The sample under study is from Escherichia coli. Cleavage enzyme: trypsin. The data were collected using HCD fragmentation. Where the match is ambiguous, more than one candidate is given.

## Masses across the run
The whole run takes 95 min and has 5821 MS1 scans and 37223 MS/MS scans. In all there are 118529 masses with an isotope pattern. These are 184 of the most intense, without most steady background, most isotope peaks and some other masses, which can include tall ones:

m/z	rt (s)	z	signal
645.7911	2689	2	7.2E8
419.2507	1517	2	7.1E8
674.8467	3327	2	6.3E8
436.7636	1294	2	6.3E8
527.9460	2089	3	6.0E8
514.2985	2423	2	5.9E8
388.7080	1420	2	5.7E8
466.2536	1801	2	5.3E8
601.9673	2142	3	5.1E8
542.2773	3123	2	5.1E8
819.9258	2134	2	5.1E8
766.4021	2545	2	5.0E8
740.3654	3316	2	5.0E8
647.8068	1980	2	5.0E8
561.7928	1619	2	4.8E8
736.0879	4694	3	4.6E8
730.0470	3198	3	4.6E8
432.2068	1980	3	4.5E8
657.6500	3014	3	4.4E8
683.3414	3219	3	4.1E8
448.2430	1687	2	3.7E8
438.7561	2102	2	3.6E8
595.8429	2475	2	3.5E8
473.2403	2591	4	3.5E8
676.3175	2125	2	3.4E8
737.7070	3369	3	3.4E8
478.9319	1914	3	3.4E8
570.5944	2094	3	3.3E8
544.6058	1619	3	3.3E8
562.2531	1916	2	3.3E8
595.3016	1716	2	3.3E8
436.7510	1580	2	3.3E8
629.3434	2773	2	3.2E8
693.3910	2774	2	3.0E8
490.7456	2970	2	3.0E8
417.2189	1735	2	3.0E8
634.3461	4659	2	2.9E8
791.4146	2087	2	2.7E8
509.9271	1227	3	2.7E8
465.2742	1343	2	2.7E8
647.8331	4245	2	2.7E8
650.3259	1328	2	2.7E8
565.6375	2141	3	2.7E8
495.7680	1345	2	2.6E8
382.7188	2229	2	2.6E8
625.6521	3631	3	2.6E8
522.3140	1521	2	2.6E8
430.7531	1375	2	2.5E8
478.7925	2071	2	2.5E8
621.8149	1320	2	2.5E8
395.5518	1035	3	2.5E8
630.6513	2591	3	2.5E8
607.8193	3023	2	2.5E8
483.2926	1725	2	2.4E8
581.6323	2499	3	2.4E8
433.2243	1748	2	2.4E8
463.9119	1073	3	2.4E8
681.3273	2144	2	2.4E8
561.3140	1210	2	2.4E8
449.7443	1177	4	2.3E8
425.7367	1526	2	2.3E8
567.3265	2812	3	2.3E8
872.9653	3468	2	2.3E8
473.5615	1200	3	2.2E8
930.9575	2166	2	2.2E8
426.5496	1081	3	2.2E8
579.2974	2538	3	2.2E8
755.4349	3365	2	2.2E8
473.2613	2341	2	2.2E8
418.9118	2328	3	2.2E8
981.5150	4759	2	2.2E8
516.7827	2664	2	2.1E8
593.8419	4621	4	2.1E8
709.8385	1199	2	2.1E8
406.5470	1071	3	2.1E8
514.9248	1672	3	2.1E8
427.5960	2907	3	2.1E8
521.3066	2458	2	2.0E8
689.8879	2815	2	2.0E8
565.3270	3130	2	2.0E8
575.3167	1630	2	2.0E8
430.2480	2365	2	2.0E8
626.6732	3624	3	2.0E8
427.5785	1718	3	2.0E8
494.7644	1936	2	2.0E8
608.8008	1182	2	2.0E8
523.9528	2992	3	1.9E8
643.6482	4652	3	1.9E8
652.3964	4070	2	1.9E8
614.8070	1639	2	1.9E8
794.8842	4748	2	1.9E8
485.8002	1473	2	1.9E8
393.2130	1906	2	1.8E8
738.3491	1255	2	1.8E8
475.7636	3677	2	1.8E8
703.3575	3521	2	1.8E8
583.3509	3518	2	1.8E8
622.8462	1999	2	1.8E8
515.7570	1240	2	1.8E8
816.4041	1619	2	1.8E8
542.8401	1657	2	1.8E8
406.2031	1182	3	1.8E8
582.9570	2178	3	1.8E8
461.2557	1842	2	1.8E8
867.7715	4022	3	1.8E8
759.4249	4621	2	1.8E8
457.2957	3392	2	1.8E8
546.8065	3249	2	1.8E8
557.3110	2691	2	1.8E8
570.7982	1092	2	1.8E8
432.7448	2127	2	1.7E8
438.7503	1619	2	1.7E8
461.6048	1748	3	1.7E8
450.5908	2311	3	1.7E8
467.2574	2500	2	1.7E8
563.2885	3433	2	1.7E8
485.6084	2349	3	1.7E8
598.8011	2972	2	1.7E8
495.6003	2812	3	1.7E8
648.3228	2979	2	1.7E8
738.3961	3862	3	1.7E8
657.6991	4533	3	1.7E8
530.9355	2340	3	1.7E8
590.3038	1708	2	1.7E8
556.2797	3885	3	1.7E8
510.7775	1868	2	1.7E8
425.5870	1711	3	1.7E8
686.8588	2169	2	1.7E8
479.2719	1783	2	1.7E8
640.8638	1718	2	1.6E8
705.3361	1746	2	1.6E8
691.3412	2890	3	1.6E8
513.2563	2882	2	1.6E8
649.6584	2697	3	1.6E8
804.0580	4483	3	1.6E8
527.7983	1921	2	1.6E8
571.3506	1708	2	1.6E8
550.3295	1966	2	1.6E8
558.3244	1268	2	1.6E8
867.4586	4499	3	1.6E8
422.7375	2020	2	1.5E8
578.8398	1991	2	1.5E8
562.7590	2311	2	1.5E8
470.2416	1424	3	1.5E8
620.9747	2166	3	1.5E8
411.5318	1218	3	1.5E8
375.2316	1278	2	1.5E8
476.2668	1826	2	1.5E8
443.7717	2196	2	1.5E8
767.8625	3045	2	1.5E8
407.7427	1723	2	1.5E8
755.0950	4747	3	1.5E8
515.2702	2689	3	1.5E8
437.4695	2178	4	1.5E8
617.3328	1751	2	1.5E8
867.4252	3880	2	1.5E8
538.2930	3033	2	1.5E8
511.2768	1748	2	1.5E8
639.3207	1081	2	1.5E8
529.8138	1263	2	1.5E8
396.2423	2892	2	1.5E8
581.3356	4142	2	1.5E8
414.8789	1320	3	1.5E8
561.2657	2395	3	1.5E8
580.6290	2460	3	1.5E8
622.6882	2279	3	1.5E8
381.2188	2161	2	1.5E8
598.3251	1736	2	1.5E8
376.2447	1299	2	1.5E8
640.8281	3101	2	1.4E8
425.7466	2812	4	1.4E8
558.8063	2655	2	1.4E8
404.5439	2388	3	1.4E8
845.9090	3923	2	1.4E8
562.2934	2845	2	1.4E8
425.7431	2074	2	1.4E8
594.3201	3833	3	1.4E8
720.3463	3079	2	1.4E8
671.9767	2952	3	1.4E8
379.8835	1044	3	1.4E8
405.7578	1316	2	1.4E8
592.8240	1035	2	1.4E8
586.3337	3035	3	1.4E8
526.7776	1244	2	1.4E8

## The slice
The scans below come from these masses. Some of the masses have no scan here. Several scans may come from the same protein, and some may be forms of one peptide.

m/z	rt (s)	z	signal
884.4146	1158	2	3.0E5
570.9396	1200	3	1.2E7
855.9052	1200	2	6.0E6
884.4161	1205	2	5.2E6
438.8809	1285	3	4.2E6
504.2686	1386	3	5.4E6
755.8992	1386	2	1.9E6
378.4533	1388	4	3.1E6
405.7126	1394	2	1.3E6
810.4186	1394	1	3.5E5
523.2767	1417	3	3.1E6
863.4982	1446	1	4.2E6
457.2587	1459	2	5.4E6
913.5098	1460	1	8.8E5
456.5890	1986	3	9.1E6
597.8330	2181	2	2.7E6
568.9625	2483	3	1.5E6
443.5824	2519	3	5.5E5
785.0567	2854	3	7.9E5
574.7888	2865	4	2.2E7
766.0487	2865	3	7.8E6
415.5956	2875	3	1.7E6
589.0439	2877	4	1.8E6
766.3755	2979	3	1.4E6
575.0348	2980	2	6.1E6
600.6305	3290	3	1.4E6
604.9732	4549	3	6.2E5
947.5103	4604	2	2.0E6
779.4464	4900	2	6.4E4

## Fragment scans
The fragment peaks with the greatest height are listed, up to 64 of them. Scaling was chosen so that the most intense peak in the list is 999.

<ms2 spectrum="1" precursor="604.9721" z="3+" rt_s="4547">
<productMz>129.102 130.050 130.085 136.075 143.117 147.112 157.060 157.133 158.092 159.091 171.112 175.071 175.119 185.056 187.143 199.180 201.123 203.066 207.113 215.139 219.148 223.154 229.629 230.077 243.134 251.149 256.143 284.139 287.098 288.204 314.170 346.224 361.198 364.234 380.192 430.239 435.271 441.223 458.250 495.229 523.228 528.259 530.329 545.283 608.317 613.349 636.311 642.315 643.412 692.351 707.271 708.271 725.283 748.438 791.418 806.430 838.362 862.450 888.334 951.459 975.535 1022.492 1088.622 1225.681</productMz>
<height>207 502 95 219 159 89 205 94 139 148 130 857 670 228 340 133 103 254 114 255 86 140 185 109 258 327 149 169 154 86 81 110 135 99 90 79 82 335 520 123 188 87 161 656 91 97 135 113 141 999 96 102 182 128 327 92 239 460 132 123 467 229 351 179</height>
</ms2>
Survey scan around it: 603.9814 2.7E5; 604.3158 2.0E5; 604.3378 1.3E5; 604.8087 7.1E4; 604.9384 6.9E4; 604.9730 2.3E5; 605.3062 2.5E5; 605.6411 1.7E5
Proposed sequence: DSGDNVHLLAVFSPWR, probability 99%
Source protein: Uncharacterized protein YjaH (yjaH, P32681)
Peak labels:
y5	692.351
a2	175.071
y1	175.119
y4	545.283
y3	458.250
y8	975.535
y7	862.450
y9	1088.622
y3-17	441.223
internal HL	251.149
y6	791.418
b2	203.066
b8	838.362
b10	1022.492
b2-18	185.056
y3^2	229.629
b7	725.283
y10	1225.681
internal PW	284.139
internal AV-28	143.117
internal GDN	287.098
internal PW-28	256.143
immonium W	159.091
internal HL-28	223.154
y1-17	158.092
y2	361.198
internal AV	171.112
b9	951.459
internal DN	230.077
internal HLL	364.234
y10^2	613.349
b7-18	707.271
y4-17	528.259
internal HLLA	435.271

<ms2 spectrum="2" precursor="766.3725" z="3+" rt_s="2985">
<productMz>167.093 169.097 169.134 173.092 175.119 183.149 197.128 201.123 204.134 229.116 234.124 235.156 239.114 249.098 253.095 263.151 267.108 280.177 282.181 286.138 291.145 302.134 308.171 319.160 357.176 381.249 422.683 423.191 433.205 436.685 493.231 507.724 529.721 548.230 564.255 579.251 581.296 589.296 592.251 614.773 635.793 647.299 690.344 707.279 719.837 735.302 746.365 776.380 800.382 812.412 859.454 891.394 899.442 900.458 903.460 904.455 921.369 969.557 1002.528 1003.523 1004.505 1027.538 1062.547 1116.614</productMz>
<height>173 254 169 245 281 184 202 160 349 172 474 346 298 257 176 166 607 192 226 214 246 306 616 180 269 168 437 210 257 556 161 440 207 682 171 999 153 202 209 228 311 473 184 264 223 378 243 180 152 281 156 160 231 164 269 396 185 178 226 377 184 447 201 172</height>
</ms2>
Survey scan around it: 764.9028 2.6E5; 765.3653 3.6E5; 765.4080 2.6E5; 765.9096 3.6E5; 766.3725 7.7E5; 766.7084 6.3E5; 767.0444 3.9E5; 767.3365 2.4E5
Proposed sequence: HEGPEGAGHLGDLPALVVN[+0.9840]NDGK, probability 75%; HEGPEGAGHLGDLPALVVNN[+0.9840]DGK, probability 15%
Source protein: Superoxide dismutase [Cu-Zn] (sodC, P0AGD2)
Peak labels (top candidate):
b12^2	579.251
y5	548.230
internal GHL	308.171
b2	267.108
b9^2	436.685
y6	647.299
y10	1027.538
b8	735.302
y2	204.134
b13^2	635.793
y3-17	302.134
a2	239.114
b2-18	249.098
y4	433.205
y7	746.365
internal LPA	282.181
b15^2	719.837
internal LGD	286.138
b16^2	776.380
y3	319.160
internal PALV	381.249
b10^2	493.231
y8	859.454

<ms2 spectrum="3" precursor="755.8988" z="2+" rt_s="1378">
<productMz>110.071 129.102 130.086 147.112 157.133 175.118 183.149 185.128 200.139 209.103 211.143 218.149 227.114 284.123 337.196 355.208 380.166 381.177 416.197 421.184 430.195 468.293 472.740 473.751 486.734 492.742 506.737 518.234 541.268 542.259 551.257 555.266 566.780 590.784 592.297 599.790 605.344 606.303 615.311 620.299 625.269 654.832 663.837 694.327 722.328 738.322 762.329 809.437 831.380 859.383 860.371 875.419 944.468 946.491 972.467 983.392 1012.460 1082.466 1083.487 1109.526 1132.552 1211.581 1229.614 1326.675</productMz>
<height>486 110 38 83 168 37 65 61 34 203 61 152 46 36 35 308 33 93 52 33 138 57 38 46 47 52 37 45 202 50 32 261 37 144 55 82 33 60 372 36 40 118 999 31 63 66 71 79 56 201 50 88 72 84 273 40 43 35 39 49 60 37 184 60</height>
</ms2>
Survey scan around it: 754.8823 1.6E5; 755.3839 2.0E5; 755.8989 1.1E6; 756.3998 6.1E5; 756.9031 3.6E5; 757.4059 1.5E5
Proposed sequence: ALPPGEHGFHIHAK, probability 99%
Source protein: Superoxide dismutase [Cu-Zn] (sodC, P0AGD2)
Peak labels:
y12^2	663.837
immonium H	110.071
y11^2	615.311
y3	355.208
internal HA	209.103
y11	1229.614
a2	157.133
y2	218.149
y12-18^2	654.832
y1-18	129.102
internal PPGE	381.177
y8	946.491
y1	147.112
y7	809.437
internal LP-28	183.149
b2	185.128
internal LP	211.143
y11-18^2	606.303
y10	1132.552
y12	1326.675
y4	468.293
y8^2	473.751
internal PPGEH	518.234
internal PGEHGF	625.269
y1-17	130.086
y10^2	566.780
internal PGE	284.123
y3-18	337.196
y2-18	200.139
internal PGEH	421.184
y5	605.344

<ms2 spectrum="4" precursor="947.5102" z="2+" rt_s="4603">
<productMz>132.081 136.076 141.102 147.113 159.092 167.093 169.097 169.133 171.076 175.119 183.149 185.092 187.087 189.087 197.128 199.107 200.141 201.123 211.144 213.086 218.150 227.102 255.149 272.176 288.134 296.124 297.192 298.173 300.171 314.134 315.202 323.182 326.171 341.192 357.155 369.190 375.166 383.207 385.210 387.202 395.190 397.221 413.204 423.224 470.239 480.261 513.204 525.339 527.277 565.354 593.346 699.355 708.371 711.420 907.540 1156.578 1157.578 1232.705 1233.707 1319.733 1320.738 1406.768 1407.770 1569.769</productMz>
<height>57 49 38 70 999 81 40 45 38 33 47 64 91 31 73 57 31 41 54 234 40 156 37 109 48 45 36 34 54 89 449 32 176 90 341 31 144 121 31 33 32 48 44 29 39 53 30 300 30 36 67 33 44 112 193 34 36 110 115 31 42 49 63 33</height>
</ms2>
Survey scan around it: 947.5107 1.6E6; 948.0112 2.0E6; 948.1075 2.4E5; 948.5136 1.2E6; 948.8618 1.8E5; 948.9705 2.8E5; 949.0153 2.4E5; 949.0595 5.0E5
Proposed sequence: STWLSSPEVPVWPLPAK, probability 99%
Source protein: Anaerobic glycerol-3-phosphate dehydrogenase subunit B (glpB, P13033)
Peak labels:
immonium W	159.092
y3	315.202
b3-18	357.155
y5	525.339
y8	907.540
internal PEV	326.171
internal PE	227.102
b3	375.166
internal PVW	383.207
y11 isotope	1233.707
y6	711.420
y11	1232.705
internal WL-28	272.176
internal SPE	314.134
internal VP	197.128
y1	147.113
internal PVWPL	593.346
internal SP	185.092
y13 isotope	1407.770
internal PE-28	199.107
internal WL	300.171
internal PL	211.144
internal PVWP	480.261
y13	1406.768
internal TW	288.134
internal WPL	397.221
internal PL-28	183.149
internal VP-28	169.133
internal SPE-18	296.124
internal SPEV	413.204
internal PEVPVW	708.371
y12 isotope	1320.738
y2-17	201.123
y2	218.150
internal PA	169.097
b4-18	470.239
internal PA-28	141.102
b2-18	171.076
y3-18	297.192
y3-17	298.173
internal WLS	387.202
y2-18	200.141
b2	189.087
internal LSSP	385.210
y12	1319.733
internal WLS-18	369.190
internal PEVP	423.224

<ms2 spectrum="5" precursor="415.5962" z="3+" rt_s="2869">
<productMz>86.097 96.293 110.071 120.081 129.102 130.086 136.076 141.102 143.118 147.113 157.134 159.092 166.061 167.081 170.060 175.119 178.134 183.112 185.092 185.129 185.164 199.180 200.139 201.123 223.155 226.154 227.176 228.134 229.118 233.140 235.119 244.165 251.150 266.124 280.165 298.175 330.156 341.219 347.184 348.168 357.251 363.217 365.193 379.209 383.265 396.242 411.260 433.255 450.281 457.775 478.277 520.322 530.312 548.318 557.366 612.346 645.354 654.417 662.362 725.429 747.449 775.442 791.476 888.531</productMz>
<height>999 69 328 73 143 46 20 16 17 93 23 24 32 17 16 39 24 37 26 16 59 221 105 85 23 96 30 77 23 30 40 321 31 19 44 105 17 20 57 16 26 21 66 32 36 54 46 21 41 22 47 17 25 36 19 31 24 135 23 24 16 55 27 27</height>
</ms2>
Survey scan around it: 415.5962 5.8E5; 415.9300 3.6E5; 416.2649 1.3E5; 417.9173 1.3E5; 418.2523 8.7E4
Proposed sequence: LLNIHPSLLPK, probability 99%
Source protein: Phosphoribosylglycinamide formyltransferase (purN, P08179)
Peak labels:
immonium L/I	86.097
immonium H	110.071
y2	244.165
a2	199.180
y1-18	129.102
y6	654.417
internal LN-28	200.139
internal PSL	298.175
y2-18	226.154
y1	147.113
internal SL	201.123
internal LN	228.134
internal NIH	365.193
b7	775.442
y7^2	396.242
internal LNIH	478.277
internal PSLL	411.260
y1-17	130.086
internal PSL-18	280.165
internal HP	235.119
internal SL-18	183.112
internal IH	251.150
b2	227.176
y7	791.476
b8	888.531
y3	357.251
internal PS	185.092
internal IH-28	223.155
b3	341.219
y5	557.366
internal PS-18	167.081
a7	747.449

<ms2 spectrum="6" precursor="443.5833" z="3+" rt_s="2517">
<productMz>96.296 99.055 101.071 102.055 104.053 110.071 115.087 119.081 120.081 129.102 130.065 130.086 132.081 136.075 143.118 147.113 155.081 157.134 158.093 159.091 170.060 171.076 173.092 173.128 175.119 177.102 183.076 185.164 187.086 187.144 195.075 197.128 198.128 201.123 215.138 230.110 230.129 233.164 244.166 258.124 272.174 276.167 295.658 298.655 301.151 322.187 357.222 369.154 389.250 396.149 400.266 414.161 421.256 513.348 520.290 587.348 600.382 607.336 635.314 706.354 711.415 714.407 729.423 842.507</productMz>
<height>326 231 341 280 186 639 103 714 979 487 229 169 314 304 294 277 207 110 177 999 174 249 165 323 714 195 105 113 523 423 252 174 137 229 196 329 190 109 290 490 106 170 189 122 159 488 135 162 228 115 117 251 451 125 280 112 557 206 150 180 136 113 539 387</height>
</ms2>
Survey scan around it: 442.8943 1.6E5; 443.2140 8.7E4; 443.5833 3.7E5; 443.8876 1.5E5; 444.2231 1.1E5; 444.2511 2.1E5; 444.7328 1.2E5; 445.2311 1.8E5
Proposed sequence: TQAWLESLRPK, probability 99%
Source protein: 1,4-dihydroxy-2-naphthoate octaprenyltransferase (menA, P32166)
Peak labels:
immonium W	159.091
y5	600.382
y6	729.423
y1-18	129.102
y7	842.507
immonium Q	101.071
b2	230.110
y2	244.166
immonium E	102.055
y1	147.113
y1-17	130.086
b3	301.151
y6-18	711.415
internal SLR	357.222
y4	513.348
y3	400.266

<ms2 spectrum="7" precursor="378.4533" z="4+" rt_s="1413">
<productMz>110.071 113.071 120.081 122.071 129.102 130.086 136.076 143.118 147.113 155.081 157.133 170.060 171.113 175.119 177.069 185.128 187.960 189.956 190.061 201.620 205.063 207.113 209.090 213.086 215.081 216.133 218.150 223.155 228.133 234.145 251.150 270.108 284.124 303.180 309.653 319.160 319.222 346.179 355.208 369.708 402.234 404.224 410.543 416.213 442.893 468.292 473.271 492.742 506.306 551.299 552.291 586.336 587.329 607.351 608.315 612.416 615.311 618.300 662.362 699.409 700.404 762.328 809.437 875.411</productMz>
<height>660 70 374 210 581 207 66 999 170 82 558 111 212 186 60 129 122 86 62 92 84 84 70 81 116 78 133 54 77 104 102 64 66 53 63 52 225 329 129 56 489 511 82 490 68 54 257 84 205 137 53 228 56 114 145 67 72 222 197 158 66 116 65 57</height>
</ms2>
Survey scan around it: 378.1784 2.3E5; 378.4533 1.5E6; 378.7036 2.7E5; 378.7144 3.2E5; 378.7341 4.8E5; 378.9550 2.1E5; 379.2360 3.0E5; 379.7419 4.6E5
Same neutral mass as scan 3, in a different charge state. Shared peaks include scan 3's b2, y1, y2, y3, y4, y7 and y11^2.
Proposed sequence: ALPPGEHGFHIHAK, probability 99%
Source protein: Superoxide dismutase [Cu-Zn] (sodC, P0AGD2)
Peak labels:
immonium H	110.071
y1-18	129.102
a2	157.133
immonium F	120.081
y1-17	130.086
y1	147.113
y2	218.150
y3	355.208
b2	185.128
y11^3	410.543
y11^2	615.311
y12^3	442.893
internal PGE	284.124
y7	809.437
y4	468.292
y5^2	303.180

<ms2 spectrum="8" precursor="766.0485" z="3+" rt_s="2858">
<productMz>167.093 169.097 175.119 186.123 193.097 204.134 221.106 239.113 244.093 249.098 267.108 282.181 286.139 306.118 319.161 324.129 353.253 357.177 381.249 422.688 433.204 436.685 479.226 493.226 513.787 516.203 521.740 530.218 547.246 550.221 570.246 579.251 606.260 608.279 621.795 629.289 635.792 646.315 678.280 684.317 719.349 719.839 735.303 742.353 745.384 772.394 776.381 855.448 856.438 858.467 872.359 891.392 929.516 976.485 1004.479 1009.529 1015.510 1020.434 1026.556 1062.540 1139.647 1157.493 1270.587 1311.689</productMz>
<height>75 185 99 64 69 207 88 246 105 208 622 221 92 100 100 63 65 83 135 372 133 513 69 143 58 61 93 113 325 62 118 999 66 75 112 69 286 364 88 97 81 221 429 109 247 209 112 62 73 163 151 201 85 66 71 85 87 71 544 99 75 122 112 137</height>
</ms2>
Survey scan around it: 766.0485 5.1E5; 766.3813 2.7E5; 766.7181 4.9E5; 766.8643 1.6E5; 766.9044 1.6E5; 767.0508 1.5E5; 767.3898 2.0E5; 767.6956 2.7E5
Proposed sequence: HEGPEGAGHLGDLPALVVNNDGK, probability 99%
Source protein: Superoxide dismutase [Cu-Zn] (sodC, P0AGD2)
Peak labels:
b12^2	579.251
b2	267.108
y10	1026.556
b9^2	436.685
b8	735.303
y6	646.315
y5	547.246
b13^2	635.792
y7	745.384
a2	239.113
internal LPA	282.181
b15^2	719.839
b2-18	249.098
y2	204.134
internal PA	169.097
y8	858.467
b9	872.359
b10^2	493.226
y13	1311.689
internal PALV	381.249
y4	433.204
b12	1157.493
b12-18^2	570.246
y5-17	530.218
b13	1270.587
b16^2	776.381
y3	319.161
b3-18	306.118
b14^2	684.317
b11^2	521.740
internal LGD	286.139
b7	678.280
y21^2	1015.510
y10-17	1009.529
y11	1139.647
y6-17	629.289
y2-18	186.123
b3	324.129
b5	550.221
y10^2	513.787

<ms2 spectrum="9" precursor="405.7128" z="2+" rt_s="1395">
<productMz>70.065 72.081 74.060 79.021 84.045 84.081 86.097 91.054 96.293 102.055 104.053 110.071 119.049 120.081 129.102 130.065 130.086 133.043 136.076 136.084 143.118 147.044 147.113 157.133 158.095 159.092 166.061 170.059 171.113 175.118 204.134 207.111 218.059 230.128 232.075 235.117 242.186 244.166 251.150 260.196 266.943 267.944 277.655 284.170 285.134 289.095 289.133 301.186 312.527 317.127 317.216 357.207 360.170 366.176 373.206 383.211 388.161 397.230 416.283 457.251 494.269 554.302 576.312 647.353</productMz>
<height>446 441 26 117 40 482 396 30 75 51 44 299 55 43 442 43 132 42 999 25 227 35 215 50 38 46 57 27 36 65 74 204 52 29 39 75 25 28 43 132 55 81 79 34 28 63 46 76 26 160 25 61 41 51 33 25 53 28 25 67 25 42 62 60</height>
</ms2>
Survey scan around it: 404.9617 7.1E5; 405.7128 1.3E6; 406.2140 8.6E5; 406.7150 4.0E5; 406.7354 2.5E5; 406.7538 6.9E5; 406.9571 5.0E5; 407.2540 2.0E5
Proposed sequence: YAC[+57.0215]GVIK, probability 99%
Source protein: Superoxide dismutase [Cu-Zn] (sodC, P0AGD2)
Peak labels:
immonium Y	136.076
immonium K-17	84.081
y1-18	129.102
immonium V	72.081
immonium L/I	86.097
y1	147.113
a2	207.111
internal C[+57.0215]GV	317.127
y1-17	130.086
y2	260.196
internal AC[+57.0215]G	289.095
y5	576.312
y6	647.353
immonium C(cam)	133.043
y4	416.283
y2-18	242.186

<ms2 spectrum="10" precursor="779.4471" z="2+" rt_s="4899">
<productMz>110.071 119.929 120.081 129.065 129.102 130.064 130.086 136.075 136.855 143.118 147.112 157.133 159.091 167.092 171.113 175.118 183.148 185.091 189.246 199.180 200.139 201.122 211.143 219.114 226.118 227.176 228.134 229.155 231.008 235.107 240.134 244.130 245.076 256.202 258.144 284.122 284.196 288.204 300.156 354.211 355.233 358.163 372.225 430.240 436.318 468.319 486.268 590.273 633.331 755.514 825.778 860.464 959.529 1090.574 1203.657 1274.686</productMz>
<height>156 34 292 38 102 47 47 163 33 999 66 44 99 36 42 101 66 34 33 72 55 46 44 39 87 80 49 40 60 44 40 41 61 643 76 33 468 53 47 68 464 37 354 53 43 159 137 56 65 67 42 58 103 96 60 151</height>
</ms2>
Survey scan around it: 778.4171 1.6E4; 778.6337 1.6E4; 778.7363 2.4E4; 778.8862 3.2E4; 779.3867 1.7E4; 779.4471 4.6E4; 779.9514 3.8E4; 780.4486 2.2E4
Proposed sequence: [+57.0215]-ILAIMVNLFNPQK, probability 85%; another sequence or form, probability 15%
Source protein: DNA-binding transcriptional repressor Mlc (mlc, P50456)
Peak labels:
a1	143.118
a2	256.202
b2	284.196
b3	355.233
y3	372.225
immonium F	120.081
b4	468.319
y11	1274.686
y4	486.268
y8	959.529
y1-18	129.102
y9	1090.574
internal PQ	226.118
y2-17	258.144
y3-18	354.211
y1	147.112
y5	633.331
y10	1203.657
y7	860.464
internal NL-28	200.139
internal NL	228.134
y1-17	130.086
b1	171.113

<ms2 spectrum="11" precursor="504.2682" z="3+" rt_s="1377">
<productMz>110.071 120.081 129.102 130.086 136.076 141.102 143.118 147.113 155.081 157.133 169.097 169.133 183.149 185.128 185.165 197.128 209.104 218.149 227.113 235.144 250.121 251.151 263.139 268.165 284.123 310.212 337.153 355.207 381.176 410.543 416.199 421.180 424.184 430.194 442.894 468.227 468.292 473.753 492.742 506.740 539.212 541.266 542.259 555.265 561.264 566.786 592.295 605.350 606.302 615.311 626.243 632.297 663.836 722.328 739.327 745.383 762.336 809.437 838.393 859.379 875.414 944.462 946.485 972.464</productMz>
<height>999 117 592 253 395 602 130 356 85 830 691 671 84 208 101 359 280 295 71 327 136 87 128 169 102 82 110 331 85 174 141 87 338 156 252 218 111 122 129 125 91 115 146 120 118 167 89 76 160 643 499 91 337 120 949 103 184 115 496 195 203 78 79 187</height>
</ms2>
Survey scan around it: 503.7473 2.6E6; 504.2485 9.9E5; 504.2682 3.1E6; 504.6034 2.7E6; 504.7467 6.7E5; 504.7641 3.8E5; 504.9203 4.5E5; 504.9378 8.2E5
Same neutral mass as scan 3, at another charge and at about the same time. Recurring here: that scan's y3, y4, y5, y7, y8^2, y10^2, y11^2 and y12^2.
Proposed sequence: ALPPGEHGFHIHAK, probability 99%
Source protein: Superoxide dismutase [Cu-Zn] (sodC, P0AGD2)
Peak labels:
immonium H	110.071
a2	157.133
y11^2	615.311
y1-18	129.102
y1	147.113
y12^2	663.836
y3	355.207
y2	218.149
y1-17	130.086
y12^3	442.894
b2	185.128
y11^3	410.543
y10^2	566.786
y11-18^2	606.302
y8^2	473.753
immonium F	120.081
y7	809.437
y4	468.292
internal PGE	284.123
internal PGEH	421.180
internal PPGE	381.176
y5	605.350

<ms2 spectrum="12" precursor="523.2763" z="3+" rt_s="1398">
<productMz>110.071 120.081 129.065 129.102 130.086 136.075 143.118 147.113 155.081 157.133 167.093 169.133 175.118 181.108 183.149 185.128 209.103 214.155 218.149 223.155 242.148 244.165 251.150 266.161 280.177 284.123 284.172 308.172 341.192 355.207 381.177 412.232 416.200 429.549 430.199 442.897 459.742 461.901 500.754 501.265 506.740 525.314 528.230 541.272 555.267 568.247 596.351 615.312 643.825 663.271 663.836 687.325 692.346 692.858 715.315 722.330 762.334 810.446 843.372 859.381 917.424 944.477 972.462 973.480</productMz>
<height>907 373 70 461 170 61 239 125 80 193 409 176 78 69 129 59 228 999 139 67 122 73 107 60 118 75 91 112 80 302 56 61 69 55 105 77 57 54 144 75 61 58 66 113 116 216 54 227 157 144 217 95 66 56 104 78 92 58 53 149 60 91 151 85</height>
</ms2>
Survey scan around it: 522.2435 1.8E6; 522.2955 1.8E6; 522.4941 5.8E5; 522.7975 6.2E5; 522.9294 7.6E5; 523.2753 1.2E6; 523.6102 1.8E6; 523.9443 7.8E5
Proposed sequence: [+57.0215]-ALPPGEHGFHIHAK, probability 35%; another sequence or form, probability 65%
Source protein: Superoxide dismutase [Cu-Zn] (sodC, P0AGD2), if the peptide is right
Peak labels:
a2	214.155
immonium H	110.071
y1-18	129.102
immonium F	120.081
y3	355.207
y11^2	615.312
y12^2	663.836
y1-17	130.086
y2	218.149
y1	147.113
b2	242.148
internal PGE	284.123
b1	129.065
internal PPGE	381.177

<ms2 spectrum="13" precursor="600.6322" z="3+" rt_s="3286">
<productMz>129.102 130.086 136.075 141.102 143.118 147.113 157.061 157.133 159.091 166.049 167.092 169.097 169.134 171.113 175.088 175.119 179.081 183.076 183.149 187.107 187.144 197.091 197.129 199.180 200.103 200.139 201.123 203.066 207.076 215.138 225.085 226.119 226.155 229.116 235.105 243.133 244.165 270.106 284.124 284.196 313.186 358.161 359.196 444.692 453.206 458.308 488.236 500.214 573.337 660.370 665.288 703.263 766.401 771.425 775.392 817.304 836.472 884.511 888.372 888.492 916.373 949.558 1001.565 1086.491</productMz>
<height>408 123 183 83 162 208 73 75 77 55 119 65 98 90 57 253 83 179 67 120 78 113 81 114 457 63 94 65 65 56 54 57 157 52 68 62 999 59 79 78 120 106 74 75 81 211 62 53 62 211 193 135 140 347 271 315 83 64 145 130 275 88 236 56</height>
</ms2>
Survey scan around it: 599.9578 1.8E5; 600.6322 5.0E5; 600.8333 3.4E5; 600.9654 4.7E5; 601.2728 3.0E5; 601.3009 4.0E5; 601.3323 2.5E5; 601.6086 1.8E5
Proposed sequence: SDDNRN[+0.9840]NVIGLLEDPK, probability 65%; SDDN[+0.9840]RNNVIGLLEDPK, probability 25%; SDDNRNN[+0.9840]VIGLLEDPK, probability 5%
Source protein: Tryptophan--tRNA ligase (trpS, P00954)
Peak labels (top candidate):
y2	244.165
y1-18	129.102
y7	771.425
b7	817.304
b8	916.373
y1	147.113
y2-18	226.155
b6	703.263
y1-17	130.086
internal LED	358.161
internal IGL	284.196
y3	359.196
b2	203.066
y8	884.511
y4	488.236
b10	1086.491

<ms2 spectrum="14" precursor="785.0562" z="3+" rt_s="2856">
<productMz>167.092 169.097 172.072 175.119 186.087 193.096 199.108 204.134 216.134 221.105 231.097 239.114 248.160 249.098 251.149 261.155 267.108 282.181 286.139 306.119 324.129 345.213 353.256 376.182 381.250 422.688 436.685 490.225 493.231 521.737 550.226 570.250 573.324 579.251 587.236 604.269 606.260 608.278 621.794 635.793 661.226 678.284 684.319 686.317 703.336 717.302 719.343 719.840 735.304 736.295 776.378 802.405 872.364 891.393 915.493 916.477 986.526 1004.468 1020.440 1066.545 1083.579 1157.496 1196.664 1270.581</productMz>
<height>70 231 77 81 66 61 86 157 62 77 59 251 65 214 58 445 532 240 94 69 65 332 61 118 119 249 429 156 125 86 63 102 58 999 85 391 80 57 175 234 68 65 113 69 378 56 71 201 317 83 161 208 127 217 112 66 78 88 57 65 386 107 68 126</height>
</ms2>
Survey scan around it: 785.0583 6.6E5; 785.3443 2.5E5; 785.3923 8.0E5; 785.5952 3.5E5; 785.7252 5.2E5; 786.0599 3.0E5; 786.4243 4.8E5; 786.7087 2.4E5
Relative to scan 8, this peptide measures about 57.02 Da heavier. Recurring here: that scan's b11^2, b12, b12^2, b13, b13^2, b14^2, b15^2 and b16^2. Shifted by that mass: that scan's y2 to 261.155, y3 to 376.182, y4 to 490.225, y5 to 604.269, y6 to 703.336.
Proposed sequence: HEGPEGAGHLGDLPALVVNNDGK[+57.0215], probability 70%; HEGPEGAGHLGDLPALVVNND[+57.0215]GK, probability 5%; another sequence or form, probability 25%
Source protein: Superoxide dismutase [Cu-Zn] (sodC, P0AGD2), if the peptide is right
Peak labels (top candidate):
b12^2	579.251
b2	267.108
y2	261.155
b9^2	436.685
y5	604.269
y10	1083.579
y6	703.336
b8	735.304
a2	239.114
internal LPA	282.181
b13^2	635.793
internal PA	169.097
b2-18	249.098
y7	802.405
b15^2	719.840
b16^2	776.378
y1	204.134
y4	490.225
b9	872.364
b13	1270.581
b10^2	493.231
internal PALV	381.250
y3	376.182
b14^2	684.319
y8	915.493
b12	1157.496
b12-18^2	570.250
internal LGD	286.139
b11^2	521.737
y5-17	587.236
y9	986.526
b3-18	306.119
y11	1196.664
internal GAG	186.087
b7	678.284
y10-17	1066.545
b3	324.129
b5	550.226
internal HL	251.149

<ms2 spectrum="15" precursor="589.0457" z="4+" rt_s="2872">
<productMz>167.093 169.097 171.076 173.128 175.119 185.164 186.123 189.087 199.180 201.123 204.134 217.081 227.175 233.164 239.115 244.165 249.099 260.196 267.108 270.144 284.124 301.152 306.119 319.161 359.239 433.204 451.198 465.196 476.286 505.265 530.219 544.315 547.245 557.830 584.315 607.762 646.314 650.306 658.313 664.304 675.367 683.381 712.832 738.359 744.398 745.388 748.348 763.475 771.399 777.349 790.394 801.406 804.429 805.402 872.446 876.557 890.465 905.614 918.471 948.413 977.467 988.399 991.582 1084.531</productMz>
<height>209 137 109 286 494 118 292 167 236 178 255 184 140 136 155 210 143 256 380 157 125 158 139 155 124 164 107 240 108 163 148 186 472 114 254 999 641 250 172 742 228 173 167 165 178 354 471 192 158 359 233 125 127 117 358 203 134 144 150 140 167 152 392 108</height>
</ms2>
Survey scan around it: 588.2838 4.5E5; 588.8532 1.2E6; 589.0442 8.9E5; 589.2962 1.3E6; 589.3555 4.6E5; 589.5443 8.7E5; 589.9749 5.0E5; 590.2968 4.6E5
Compared with scan 8, the neutral mass is about 57.03 Da heavier. Shared peaks include that scan's b2, y2, y3, y4, y5, y6 and y7. Shifted by that mass, divided by the ion's charge: scan 8's b9^2 to 465.196, b12^2 to 607.762, b13^2 to 664.304, b14^2 to 712.832, b15^2 to 748.348.
Proposed sequence: HEGPEGAGH[+57.0215]LGDLPALVVNNDGK, probability 65%; HEGPE[+57.0215]GAGHLGDLPALVVNNDGK, probability 5%; another sequence or form, probability 30%
Source protein: Superoxide dismutase [Cu-Zn] (sodC, P0AGD2), if the peptide is right
Peak labels (top candidate):
b12^2	607.762
b13^2	664.304
y6	646.314
y5	547.245
b15^2	748.348
b2	267.108
y7	745.388
y2-18	186.123
y2	204.134
b9^2	465.196
b14^2	712.832
y4	433.204
y10-17^2	505.265
y3-18	301.152
a2	239.115
y3	319.161
y5-17	530.219
b2-18	249.099
b3-18	306.119
internal PA	169.097
internal EGP	284.124

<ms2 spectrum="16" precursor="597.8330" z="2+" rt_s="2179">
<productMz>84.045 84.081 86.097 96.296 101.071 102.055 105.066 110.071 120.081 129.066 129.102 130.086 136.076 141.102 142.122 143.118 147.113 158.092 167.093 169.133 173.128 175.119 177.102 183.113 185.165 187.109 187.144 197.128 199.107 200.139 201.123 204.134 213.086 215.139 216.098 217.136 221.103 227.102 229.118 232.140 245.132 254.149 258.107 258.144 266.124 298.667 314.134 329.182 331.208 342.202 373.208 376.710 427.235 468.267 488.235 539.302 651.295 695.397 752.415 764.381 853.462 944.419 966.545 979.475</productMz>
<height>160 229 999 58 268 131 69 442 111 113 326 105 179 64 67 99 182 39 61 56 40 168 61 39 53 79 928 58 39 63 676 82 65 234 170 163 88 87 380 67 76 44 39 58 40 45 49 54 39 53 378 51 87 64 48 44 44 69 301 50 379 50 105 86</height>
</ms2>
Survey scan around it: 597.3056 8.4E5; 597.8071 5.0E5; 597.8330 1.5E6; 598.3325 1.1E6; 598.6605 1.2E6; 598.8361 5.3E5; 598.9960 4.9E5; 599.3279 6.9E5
Proposed sequence: DIITGVGAHVGR, probability 99%
Source protein: DNA-binding transcriptional repressor Mlc (mlc, P50456)
Peak labels:
immonium L/I	86.097
internal IT-28	187.144
a2	201.123
immonium H	110.071
b2	229.118
y9	853.462
y8	752.415
internal GA-28	101.071
internal IT	215.139
y1	175.119
internal GA	129.066
y10	966.545
y9^2	427.235
y7	695.397
y2	232.140
y4	468.267
internal TGV	258.144
internal IT-18	197.128
b3	342.202
y8^2	376.710
y6^2	298.667
y5	539.302
internal GAH	266.124
y1-17	158.092
y3	331.208

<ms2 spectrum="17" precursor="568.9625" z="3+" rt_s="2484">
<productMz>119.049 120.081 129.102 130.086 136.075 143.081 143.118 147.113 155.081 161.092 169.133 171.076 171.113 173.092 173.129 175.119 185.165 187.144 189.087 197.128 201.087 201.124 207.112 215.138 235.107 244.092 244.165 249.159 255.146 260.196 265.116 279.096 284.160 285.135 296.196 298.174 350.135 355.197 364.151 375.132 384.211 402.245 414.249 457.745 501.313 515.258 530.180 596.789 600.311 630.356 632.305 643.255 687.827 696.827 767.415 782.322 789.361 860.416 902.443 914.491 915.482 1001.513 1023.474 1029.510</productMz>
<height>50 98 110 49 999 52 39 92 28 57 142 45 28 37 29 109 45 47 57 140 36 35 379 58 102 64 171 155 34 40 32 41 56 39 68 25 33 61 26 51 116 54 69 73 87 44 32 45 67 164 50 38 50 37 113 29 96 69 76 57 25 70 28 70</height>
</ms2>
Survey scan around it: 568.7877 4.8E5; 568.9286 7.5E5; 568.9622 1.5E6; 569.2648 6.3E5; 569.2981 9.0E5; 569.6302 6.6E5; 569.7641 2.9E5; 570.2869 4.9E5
Proposed sequence: no reliable match

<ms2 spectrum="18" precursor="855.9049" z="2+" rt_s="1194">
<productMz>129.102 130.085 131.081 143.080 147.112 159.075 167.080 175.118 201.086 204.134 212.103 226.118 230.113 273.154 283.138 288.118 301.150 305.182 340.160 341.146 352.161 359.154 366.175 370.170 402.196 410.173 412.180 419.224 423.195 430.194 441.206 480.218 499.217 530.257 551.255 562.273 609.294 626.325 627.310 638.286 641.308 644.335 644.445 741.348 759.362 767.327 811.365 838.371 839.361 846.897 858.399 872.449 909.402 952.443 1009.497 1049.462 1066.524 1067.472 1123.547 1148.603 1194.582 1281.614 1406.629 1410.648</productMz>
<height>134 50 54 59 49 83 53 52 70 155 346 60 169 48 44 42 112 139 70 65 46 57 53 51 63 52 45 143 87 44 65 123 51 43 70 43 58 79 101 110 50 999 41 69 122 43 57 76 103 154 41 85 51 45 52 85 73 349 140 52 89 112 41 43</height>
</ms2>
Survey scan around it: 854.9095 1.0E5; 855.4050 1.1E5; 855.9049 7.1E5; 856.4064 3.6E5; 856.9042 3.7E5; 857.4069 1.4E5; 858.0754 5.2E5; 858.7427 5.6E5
Proposed sequence: ASAAESAGGHLDPQNTGK, probability 99%
Source protein: Superoxide dismutase [Cu-Zn] (sodC, P0AGD2)
Peak labels:
y6	644.335
b12	1067.472
b3-18	212.103
b3	230.113
y2	204.134
p-18^2	846.897
y4	419.224
y11	1123.547
y3	305.182
y1-18	129.102
y7	759.362
y13	1281.614
b4	301.150
b14-17^2	638.286
b10	839.361
y6-17	627.310
y12	1194.582
internal GHLD	423.195
y8	872.449
b12-18	1049.462
b2	159.075
y6-18	626.325
y10	1066.524
internal PQN	340.160
internal AE	201.086
y15^2	741.348
internal PQNT	441.206
internal DPQ	341.146
y4-17	402.196
internal PQ	226.118
internal AA	143.080
internal SAAE	359.154
a10	811.365
a2	131.081
internal HLD	366.175
y9	1009.497
b6-18	499.217
y1-17	130.085
y13^2	641.308
y1	147.112
a4	273.154
b5-18	412.180
b11	952.443
b4-18	283.138
b5	430.194
y11^2	562.273
y5-17	530.257
y14	1410.648
internal AES	288.118
b15	1406.629

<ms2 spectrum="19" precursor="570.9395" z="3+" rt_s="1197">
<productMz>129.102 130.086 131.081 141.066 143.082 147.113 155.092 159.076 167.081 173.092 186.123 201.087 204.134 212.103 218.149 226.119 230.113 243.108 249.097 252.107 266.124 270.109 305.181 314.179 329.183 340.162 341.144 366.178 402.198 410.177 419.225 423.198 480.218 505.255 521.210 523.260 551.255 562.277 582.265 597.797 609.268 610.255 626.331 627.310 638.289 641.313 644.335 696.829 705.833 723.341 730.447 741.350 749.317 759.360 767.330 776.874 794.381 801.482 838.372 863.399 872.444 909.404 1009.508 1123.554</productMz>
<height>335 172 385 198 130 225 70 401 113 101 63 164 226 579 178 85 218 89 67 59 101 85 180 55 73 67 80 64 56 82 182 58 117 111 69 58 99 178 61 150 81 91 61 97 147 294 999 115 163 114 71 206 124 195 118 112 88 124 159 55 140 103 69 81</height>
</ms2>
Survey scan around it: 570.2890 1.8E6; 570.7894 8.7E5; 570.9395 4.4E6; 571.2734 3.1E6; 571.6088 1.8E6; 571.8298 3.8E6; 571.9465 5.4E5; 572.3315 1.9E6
The same neutral mass as scan 18, in a different charge state and at about the same time. Recurring here: that scan's y6, y7, y8, y9, y11, y11^2, y13^2 and y15^2.
Proposed sequence: ASAAESAGGHLDPQNTGK, probability 99%
Source protein: Superoxide dismutase [Cu-Zn] (sodC, P0AGD2)
Peak labels:
y6	644.335
b3-18	212.103
b2	159.076
a2	131.081
y1-18	129.102
y13^2	641.313
y2	204.134
y1	147.113
b3	230.113
y15^2	741.350
b2-18	141.066
y7	759.360
y4	419.225
y3	305.181
y11^2	562.277
y1-17	130.086
internal AE	201.087
y14^2	705.833
y12^2	597.797
y8	872.444
internal AA	143.082
y14-18^2	696.829
y16^2	776.874
y9^2	505.255
internal AE-28	173.092
y6-17	627.310
internal QN	243.108
internal PQ	226.119
y11	1123.554
internal DPQ	341.144
y9	1009.508
internal PQN	340.162
internal HLD	366.178
y2-18	186.123
internal GGH	252.107
internal GHLD	423.198
y4-17	402.198

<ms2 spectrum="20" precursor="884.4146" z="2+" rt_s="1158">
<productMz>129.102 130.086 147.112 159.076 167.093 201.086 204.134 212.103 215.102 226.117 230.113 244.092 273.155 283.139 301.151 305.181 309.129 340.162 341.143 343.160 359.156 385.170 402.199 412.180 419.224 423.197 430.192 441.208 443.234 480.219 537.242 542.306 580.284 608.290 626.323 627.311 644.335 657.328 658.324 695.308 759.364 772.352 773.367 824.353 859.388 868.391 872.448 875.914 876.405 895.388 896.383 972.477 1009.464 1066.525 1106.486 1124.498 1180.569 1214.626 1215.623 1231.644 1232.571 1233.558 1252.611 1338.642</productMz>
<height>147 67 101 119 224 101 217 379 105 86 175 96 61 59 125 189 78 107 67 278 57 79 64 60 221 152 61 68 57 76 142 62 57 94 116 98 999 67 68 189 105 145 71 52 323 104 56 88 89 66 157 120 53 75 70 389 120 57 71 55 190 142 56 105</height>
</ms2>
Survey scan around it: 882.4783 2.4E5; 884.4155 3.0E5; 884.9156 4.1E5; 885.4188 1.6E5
Against scan 19, this peptide measures about 57.02 Da heavier. Shared peaks include that scan's b3, y1, y2, y3, y4, y6, y7 and y8. Shifted by that mass: scan 19's y9 to 1066.525, y11 to 1180.569.
Proposed sequence: ASAAESAGGH[+57.0215]LDPQNTGK, probability 70%; another sequence or form, probability 30%
Source protein: Superoxide dismutase [Cu-Zn] (sodC, P0AGD2), if the peptide is right
Peak labels:
y6	644.335
b12	1124.498
b3-18	212.103
y4	419.224
y2	204.134
y3	305.181
b3	230.113
b10	896.383
internal H[+57.0215]LD	423.197
y1-18	129.102
b4	301.151
y11	1180.569
b2	159.076
y6-18	626.323
internal PQN	340.162
y13	1338.642
y7	759.364
a10	868.391
y1	147.112
internal AE	201.086
y6-17	627.311
p-17^2	875.914
internal PQ	226.117
internal GGH[+57.0215]	309.129
internal GH[+57.0215]LD	480.219
y9	1066.525
b12-18	1106.486
internal PQNT	441.208
y1-17	130.086
internal DPQ	341.143
y4-17	402.199
b5	430.192
a4	273.155
b5-18	412.180
b4-18	283.139
internal SAAE	359.156
y8	872.448
b11	1009.464

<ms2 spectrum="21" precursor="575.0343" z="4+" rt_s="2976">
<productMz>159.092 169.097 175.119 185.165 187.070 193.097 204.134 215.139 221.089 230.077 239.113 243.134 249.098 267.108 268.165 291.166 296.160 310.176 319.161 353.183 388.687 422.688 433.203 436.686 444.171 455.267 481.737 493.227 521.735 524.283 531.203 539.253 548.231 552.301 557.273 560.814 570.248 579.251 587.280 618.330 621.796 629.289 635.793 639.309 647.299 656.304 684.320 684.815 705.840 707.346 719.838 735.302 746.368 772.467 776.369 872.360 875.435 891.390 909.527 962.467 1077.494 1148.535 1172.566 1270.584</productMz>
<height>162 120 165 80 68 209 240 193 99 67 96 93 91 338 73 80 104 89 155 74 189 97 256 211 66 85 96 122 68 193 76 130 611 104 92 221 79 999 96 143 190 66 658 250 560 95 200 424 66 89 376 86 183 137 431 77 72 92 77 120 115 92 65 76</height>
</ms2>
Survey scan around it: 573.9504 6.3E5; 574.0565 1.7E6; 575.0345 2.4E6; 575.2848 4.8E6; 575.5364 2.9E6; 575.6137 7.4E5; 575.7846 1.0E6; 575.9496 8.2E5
Relative to scan 8, this peptide measures about 0.98 Da heavier. Recurring here: scan 8's b12^2, b13, b13^2, b14^2, b15^2, y2, y3 and y4. Moved by the same mass: that scan's y5 to 548.231, y6 to 647.299, y7 to 746.368.
Proposed sequence: HEGPEGAGHLGDLPALVVN[+0.9840]NDGK, probability 90%; HEGPEGAGHLGDLPALVVNN[+0.9840]DGK, probability 5%
Source protein: Superoxide dismutase [Cu-Zn] (sodC, P0AGD2)
Peak labels (top candidate):
b12^2	579.251
b13^2	635.793
y5	548.231
y6	647.299
b15^2	719.838
b2	267.108
y4	433.203
y2	204.134
b9^2	436.686
b14^2	684.320
y7	746.368
y3	319.161
b10^2	493.227
internal PA	169.097
a2	239.113
b2-18	249.098
b8	735.302
b12-18^2	570.248
b9	872.360
y5-17	531.203
b13	1270.584
internal EG	187.070
b11^2	521.735
internal N[+0.9840]N	230.077
internal VN[+0.9840]ND	444.171
y6-18	629.289

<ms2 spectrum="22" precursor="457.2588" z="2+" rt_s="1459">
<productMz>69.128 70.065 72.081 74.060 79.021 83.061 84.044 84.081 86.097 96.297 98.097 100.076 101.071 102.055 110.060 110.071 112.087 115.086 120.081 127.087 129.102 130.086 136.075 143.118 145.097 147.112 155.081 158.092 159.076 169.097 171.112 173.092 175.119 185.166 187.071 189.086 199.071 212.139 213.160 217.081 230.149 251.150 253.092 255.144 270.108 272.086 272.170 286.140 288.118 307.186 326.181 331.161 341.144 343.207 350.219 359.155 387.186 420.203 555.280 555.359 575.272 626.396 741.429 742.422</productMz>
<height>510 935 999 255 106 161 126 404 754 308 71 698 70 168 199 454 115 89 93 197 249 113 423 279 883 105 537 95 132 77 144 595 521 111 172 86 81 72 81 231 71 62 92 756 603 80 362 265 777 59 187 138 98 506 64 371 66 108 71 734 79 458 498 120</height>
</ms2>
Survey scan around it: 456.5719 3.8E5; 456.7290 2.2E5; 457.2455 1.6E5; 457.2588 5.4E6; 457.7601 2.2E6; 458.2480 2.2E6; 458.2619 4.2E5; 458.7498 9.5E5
Proposed sequence: ATDAVIAPR, probability 99%
Source protein: Superoxide dismutase [Cu-Zn] (sodC, P0AGD2)
Peak labels:
immonium V	72.081
immonium P	70.065
a2	145.097
b3	288.118
y2-17	255.144
immonium L/I	86.097
y5	555.359
b3-18	270.108
b2	173.092
b2-18	155.081
y1	175.119
y3	343.207
y7	741.429
y6	626.396
b4	359.155
y2	272.170
internal AV-28	143.118
internal DAV	286.140
immonium T	74.060
internal TD	217.081
y3-17	326.181
internal DA	187.071
internal AV	171.112
a4	331.161
internal DA-28	159.076
immonium R-17	112.087
internal VI-28	185.166
b4-18	341.144
y1-17	158.092
internal TD-28	189.086
internal VI	213.160
internal TD-18	199.071
internal AP	169.097
internal TDAV	387.186

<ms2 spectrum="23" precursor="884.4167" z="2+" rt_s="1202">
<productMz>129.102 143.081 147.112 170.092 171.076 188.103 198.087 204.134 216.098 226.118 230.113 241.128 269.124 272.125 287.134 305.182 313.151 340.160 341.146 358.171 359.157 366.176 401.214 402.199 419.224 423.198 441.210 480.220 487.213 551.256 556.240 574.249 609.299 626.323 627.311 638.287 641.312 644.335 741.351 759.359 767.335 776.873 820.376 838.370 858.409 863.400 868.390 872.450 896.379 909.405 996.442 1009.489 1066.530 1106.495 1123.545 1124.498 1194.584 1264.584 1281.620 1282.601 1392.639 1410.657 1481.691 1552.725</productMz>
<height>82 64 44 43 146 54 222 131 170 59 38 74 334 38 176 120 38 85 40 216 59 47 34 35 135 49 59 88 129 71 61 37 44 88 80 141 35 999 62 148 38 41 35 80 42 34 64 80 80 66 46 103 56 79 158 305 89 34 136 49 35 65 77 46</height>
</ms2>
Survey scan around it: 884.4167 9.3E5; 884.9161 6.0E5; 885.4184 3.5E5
Relative to scan 19, this peptide measures about 57.02 Da heavier. Recurring here: scan 19's y4, y6, y7, y8, y11, y13^2, y15^2 and y16^2. Moved by the same mass: that scan's b2 to 216.098, b3 to 287.134, y9 to 1066.530 (y10 here).
Proposed sequence: [+57.0215]-ASAAESAGGHLDPQNTGK, probability 80%; another sequence or form, probability 20%
Source protein: Superoxide dismutase [Cu-Zn] (sodC, P0AGD2), if the peptide is right
Peak labels:
y6	644.335
b3-18	269.124
b12	1124.498
b2-18	198.087
b4	358.171
b3	287.134
b2	216.098
y11	1123.545
y7	759.359
y13	1281.620
y4	419.224
y2	204.134
b5	487.213
y3	305.182
y12	1194.584
y6-18	626.323
b4-18	340.160
y1-18	129.102
y8	872.450
b10	896.379
y6-17	627.311
b12-18	1106.495
y15	1481.691
y14	1410.657
a10	868.390
internal AA	143.081
y15^2	741.351
b6-18	556.240
internal PQNT	441.210
internal PQ	226.118
internal SAAE	359.157
y10	1066.530
a2	188.103
internal GHLD	423.198
internal HLD	366.176
y16	1552.725
y1	147.112
y16^2	776.873
internal DPQ	341.146
internal AAE	272.125
internal SAA	230.113
b6	574.249
y14-18	1392.639
y17^2	820.376
y13^2	641.312
y4-17	402.199
y4-18	401.214
y13-17	1264.584

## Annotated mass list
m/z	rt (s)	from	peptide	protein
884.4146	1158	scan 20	ASAAESAGGH[+57.0215]LDPQNTGK (uncertain)	sodC, if the peptide is right
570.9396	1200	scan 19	ASAAESAGGHLDPQNTGK	sodC
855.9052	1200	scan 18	ASAAESAGGHLDPQNTGK	sodC
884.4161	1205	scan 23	[+57.0215]-ASAAESAGGHLDPQNTGK (uncertain)	sodC, if the peptide is right
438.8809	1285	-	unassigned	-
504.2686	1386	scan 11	ALPPGEHGFHIHAK	sodC
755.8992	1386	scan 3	ALPPGEHGFHIHAK	sodC
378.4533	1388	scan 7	ALPPGEHGFHIHAK	sodC
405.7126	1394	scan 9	YAC[+57.0215]GVIK	sodC
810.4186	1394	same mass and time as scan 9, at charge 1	YAC[+57.0215]GVIK	sodC
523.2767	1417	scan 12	[+57.0215]-ALPPGEHGFHIHAK (only a guess)	sodC, if the peptide is right
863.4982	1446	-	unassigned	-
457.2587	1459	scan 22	ATDAVIAPR	sodC
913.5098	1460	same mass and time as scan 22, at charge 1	ATDAVIAPR	sodC
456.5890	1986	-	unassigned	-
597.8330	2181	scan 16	DIITGVGAHVGR	mlc
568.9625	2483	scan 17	unassigned	-
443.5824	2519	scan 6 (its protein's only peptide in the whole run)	TQAWLESLRPK	menA (rests on one peptide)
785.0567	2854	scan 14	HEGPEGAGHLGDLPALVVNNDGK[+57.0215] (uncertain)	sodC, if the peptide is right
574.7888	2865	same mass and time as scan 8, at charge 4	HEGPEGAGHLGDLPALVVNNDGK	sodC
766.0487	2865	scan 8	HEGPEGAGHLGDLPALVVNNDGK	sodC
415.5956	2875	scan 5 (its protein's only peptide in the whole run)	LLNIHPSLLPK	purN (rests on one peptide)
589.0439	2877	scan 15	HEGPEGAGH[+57.0215]LGDLPALVVNNDGK (uncertain)	sodC, if the peptide is right
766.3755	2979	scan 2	HEGPEGAGHLGDLPALVVN[+0.9840]NDGK (site uncertain)	sodC
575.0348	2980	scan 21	HEGPEGAGHLGDLPALVVN[+0.9840]NDGK (site uncertain)	sodC
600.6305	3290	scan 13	SDDNRN[+0.9840]NVIGLLEDPK (site uncertain)	trpS
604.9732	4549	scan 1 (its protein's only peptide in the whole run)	DSGDNVHLLAVFSPWR	yjaH (rests on one peptide)
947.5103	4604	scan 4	STWLSSPEVPVWPLPAK	glpB
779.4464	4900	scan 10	[+57.0215]-ILAIMVNLFNPQK	mlc

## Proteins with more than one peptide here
- Scans 2, 3, 7, 8, 9, 11, 18, 19, 21 and 22: 5 peptides of Superoxide dismutase [Cu-Zn] (sodC, P0AGD2). These scans cover residues 58-71, 83-132 and 167-173 of its 173 residues. Scans 12, 14, 15, 20 and 23 may belong here too.
- Scans 10 and 16: 2 peptides of DNA-binding transcriptional repressor Mlc (mlc, P50456). These scans cover residues 313-337 of its 406 residues.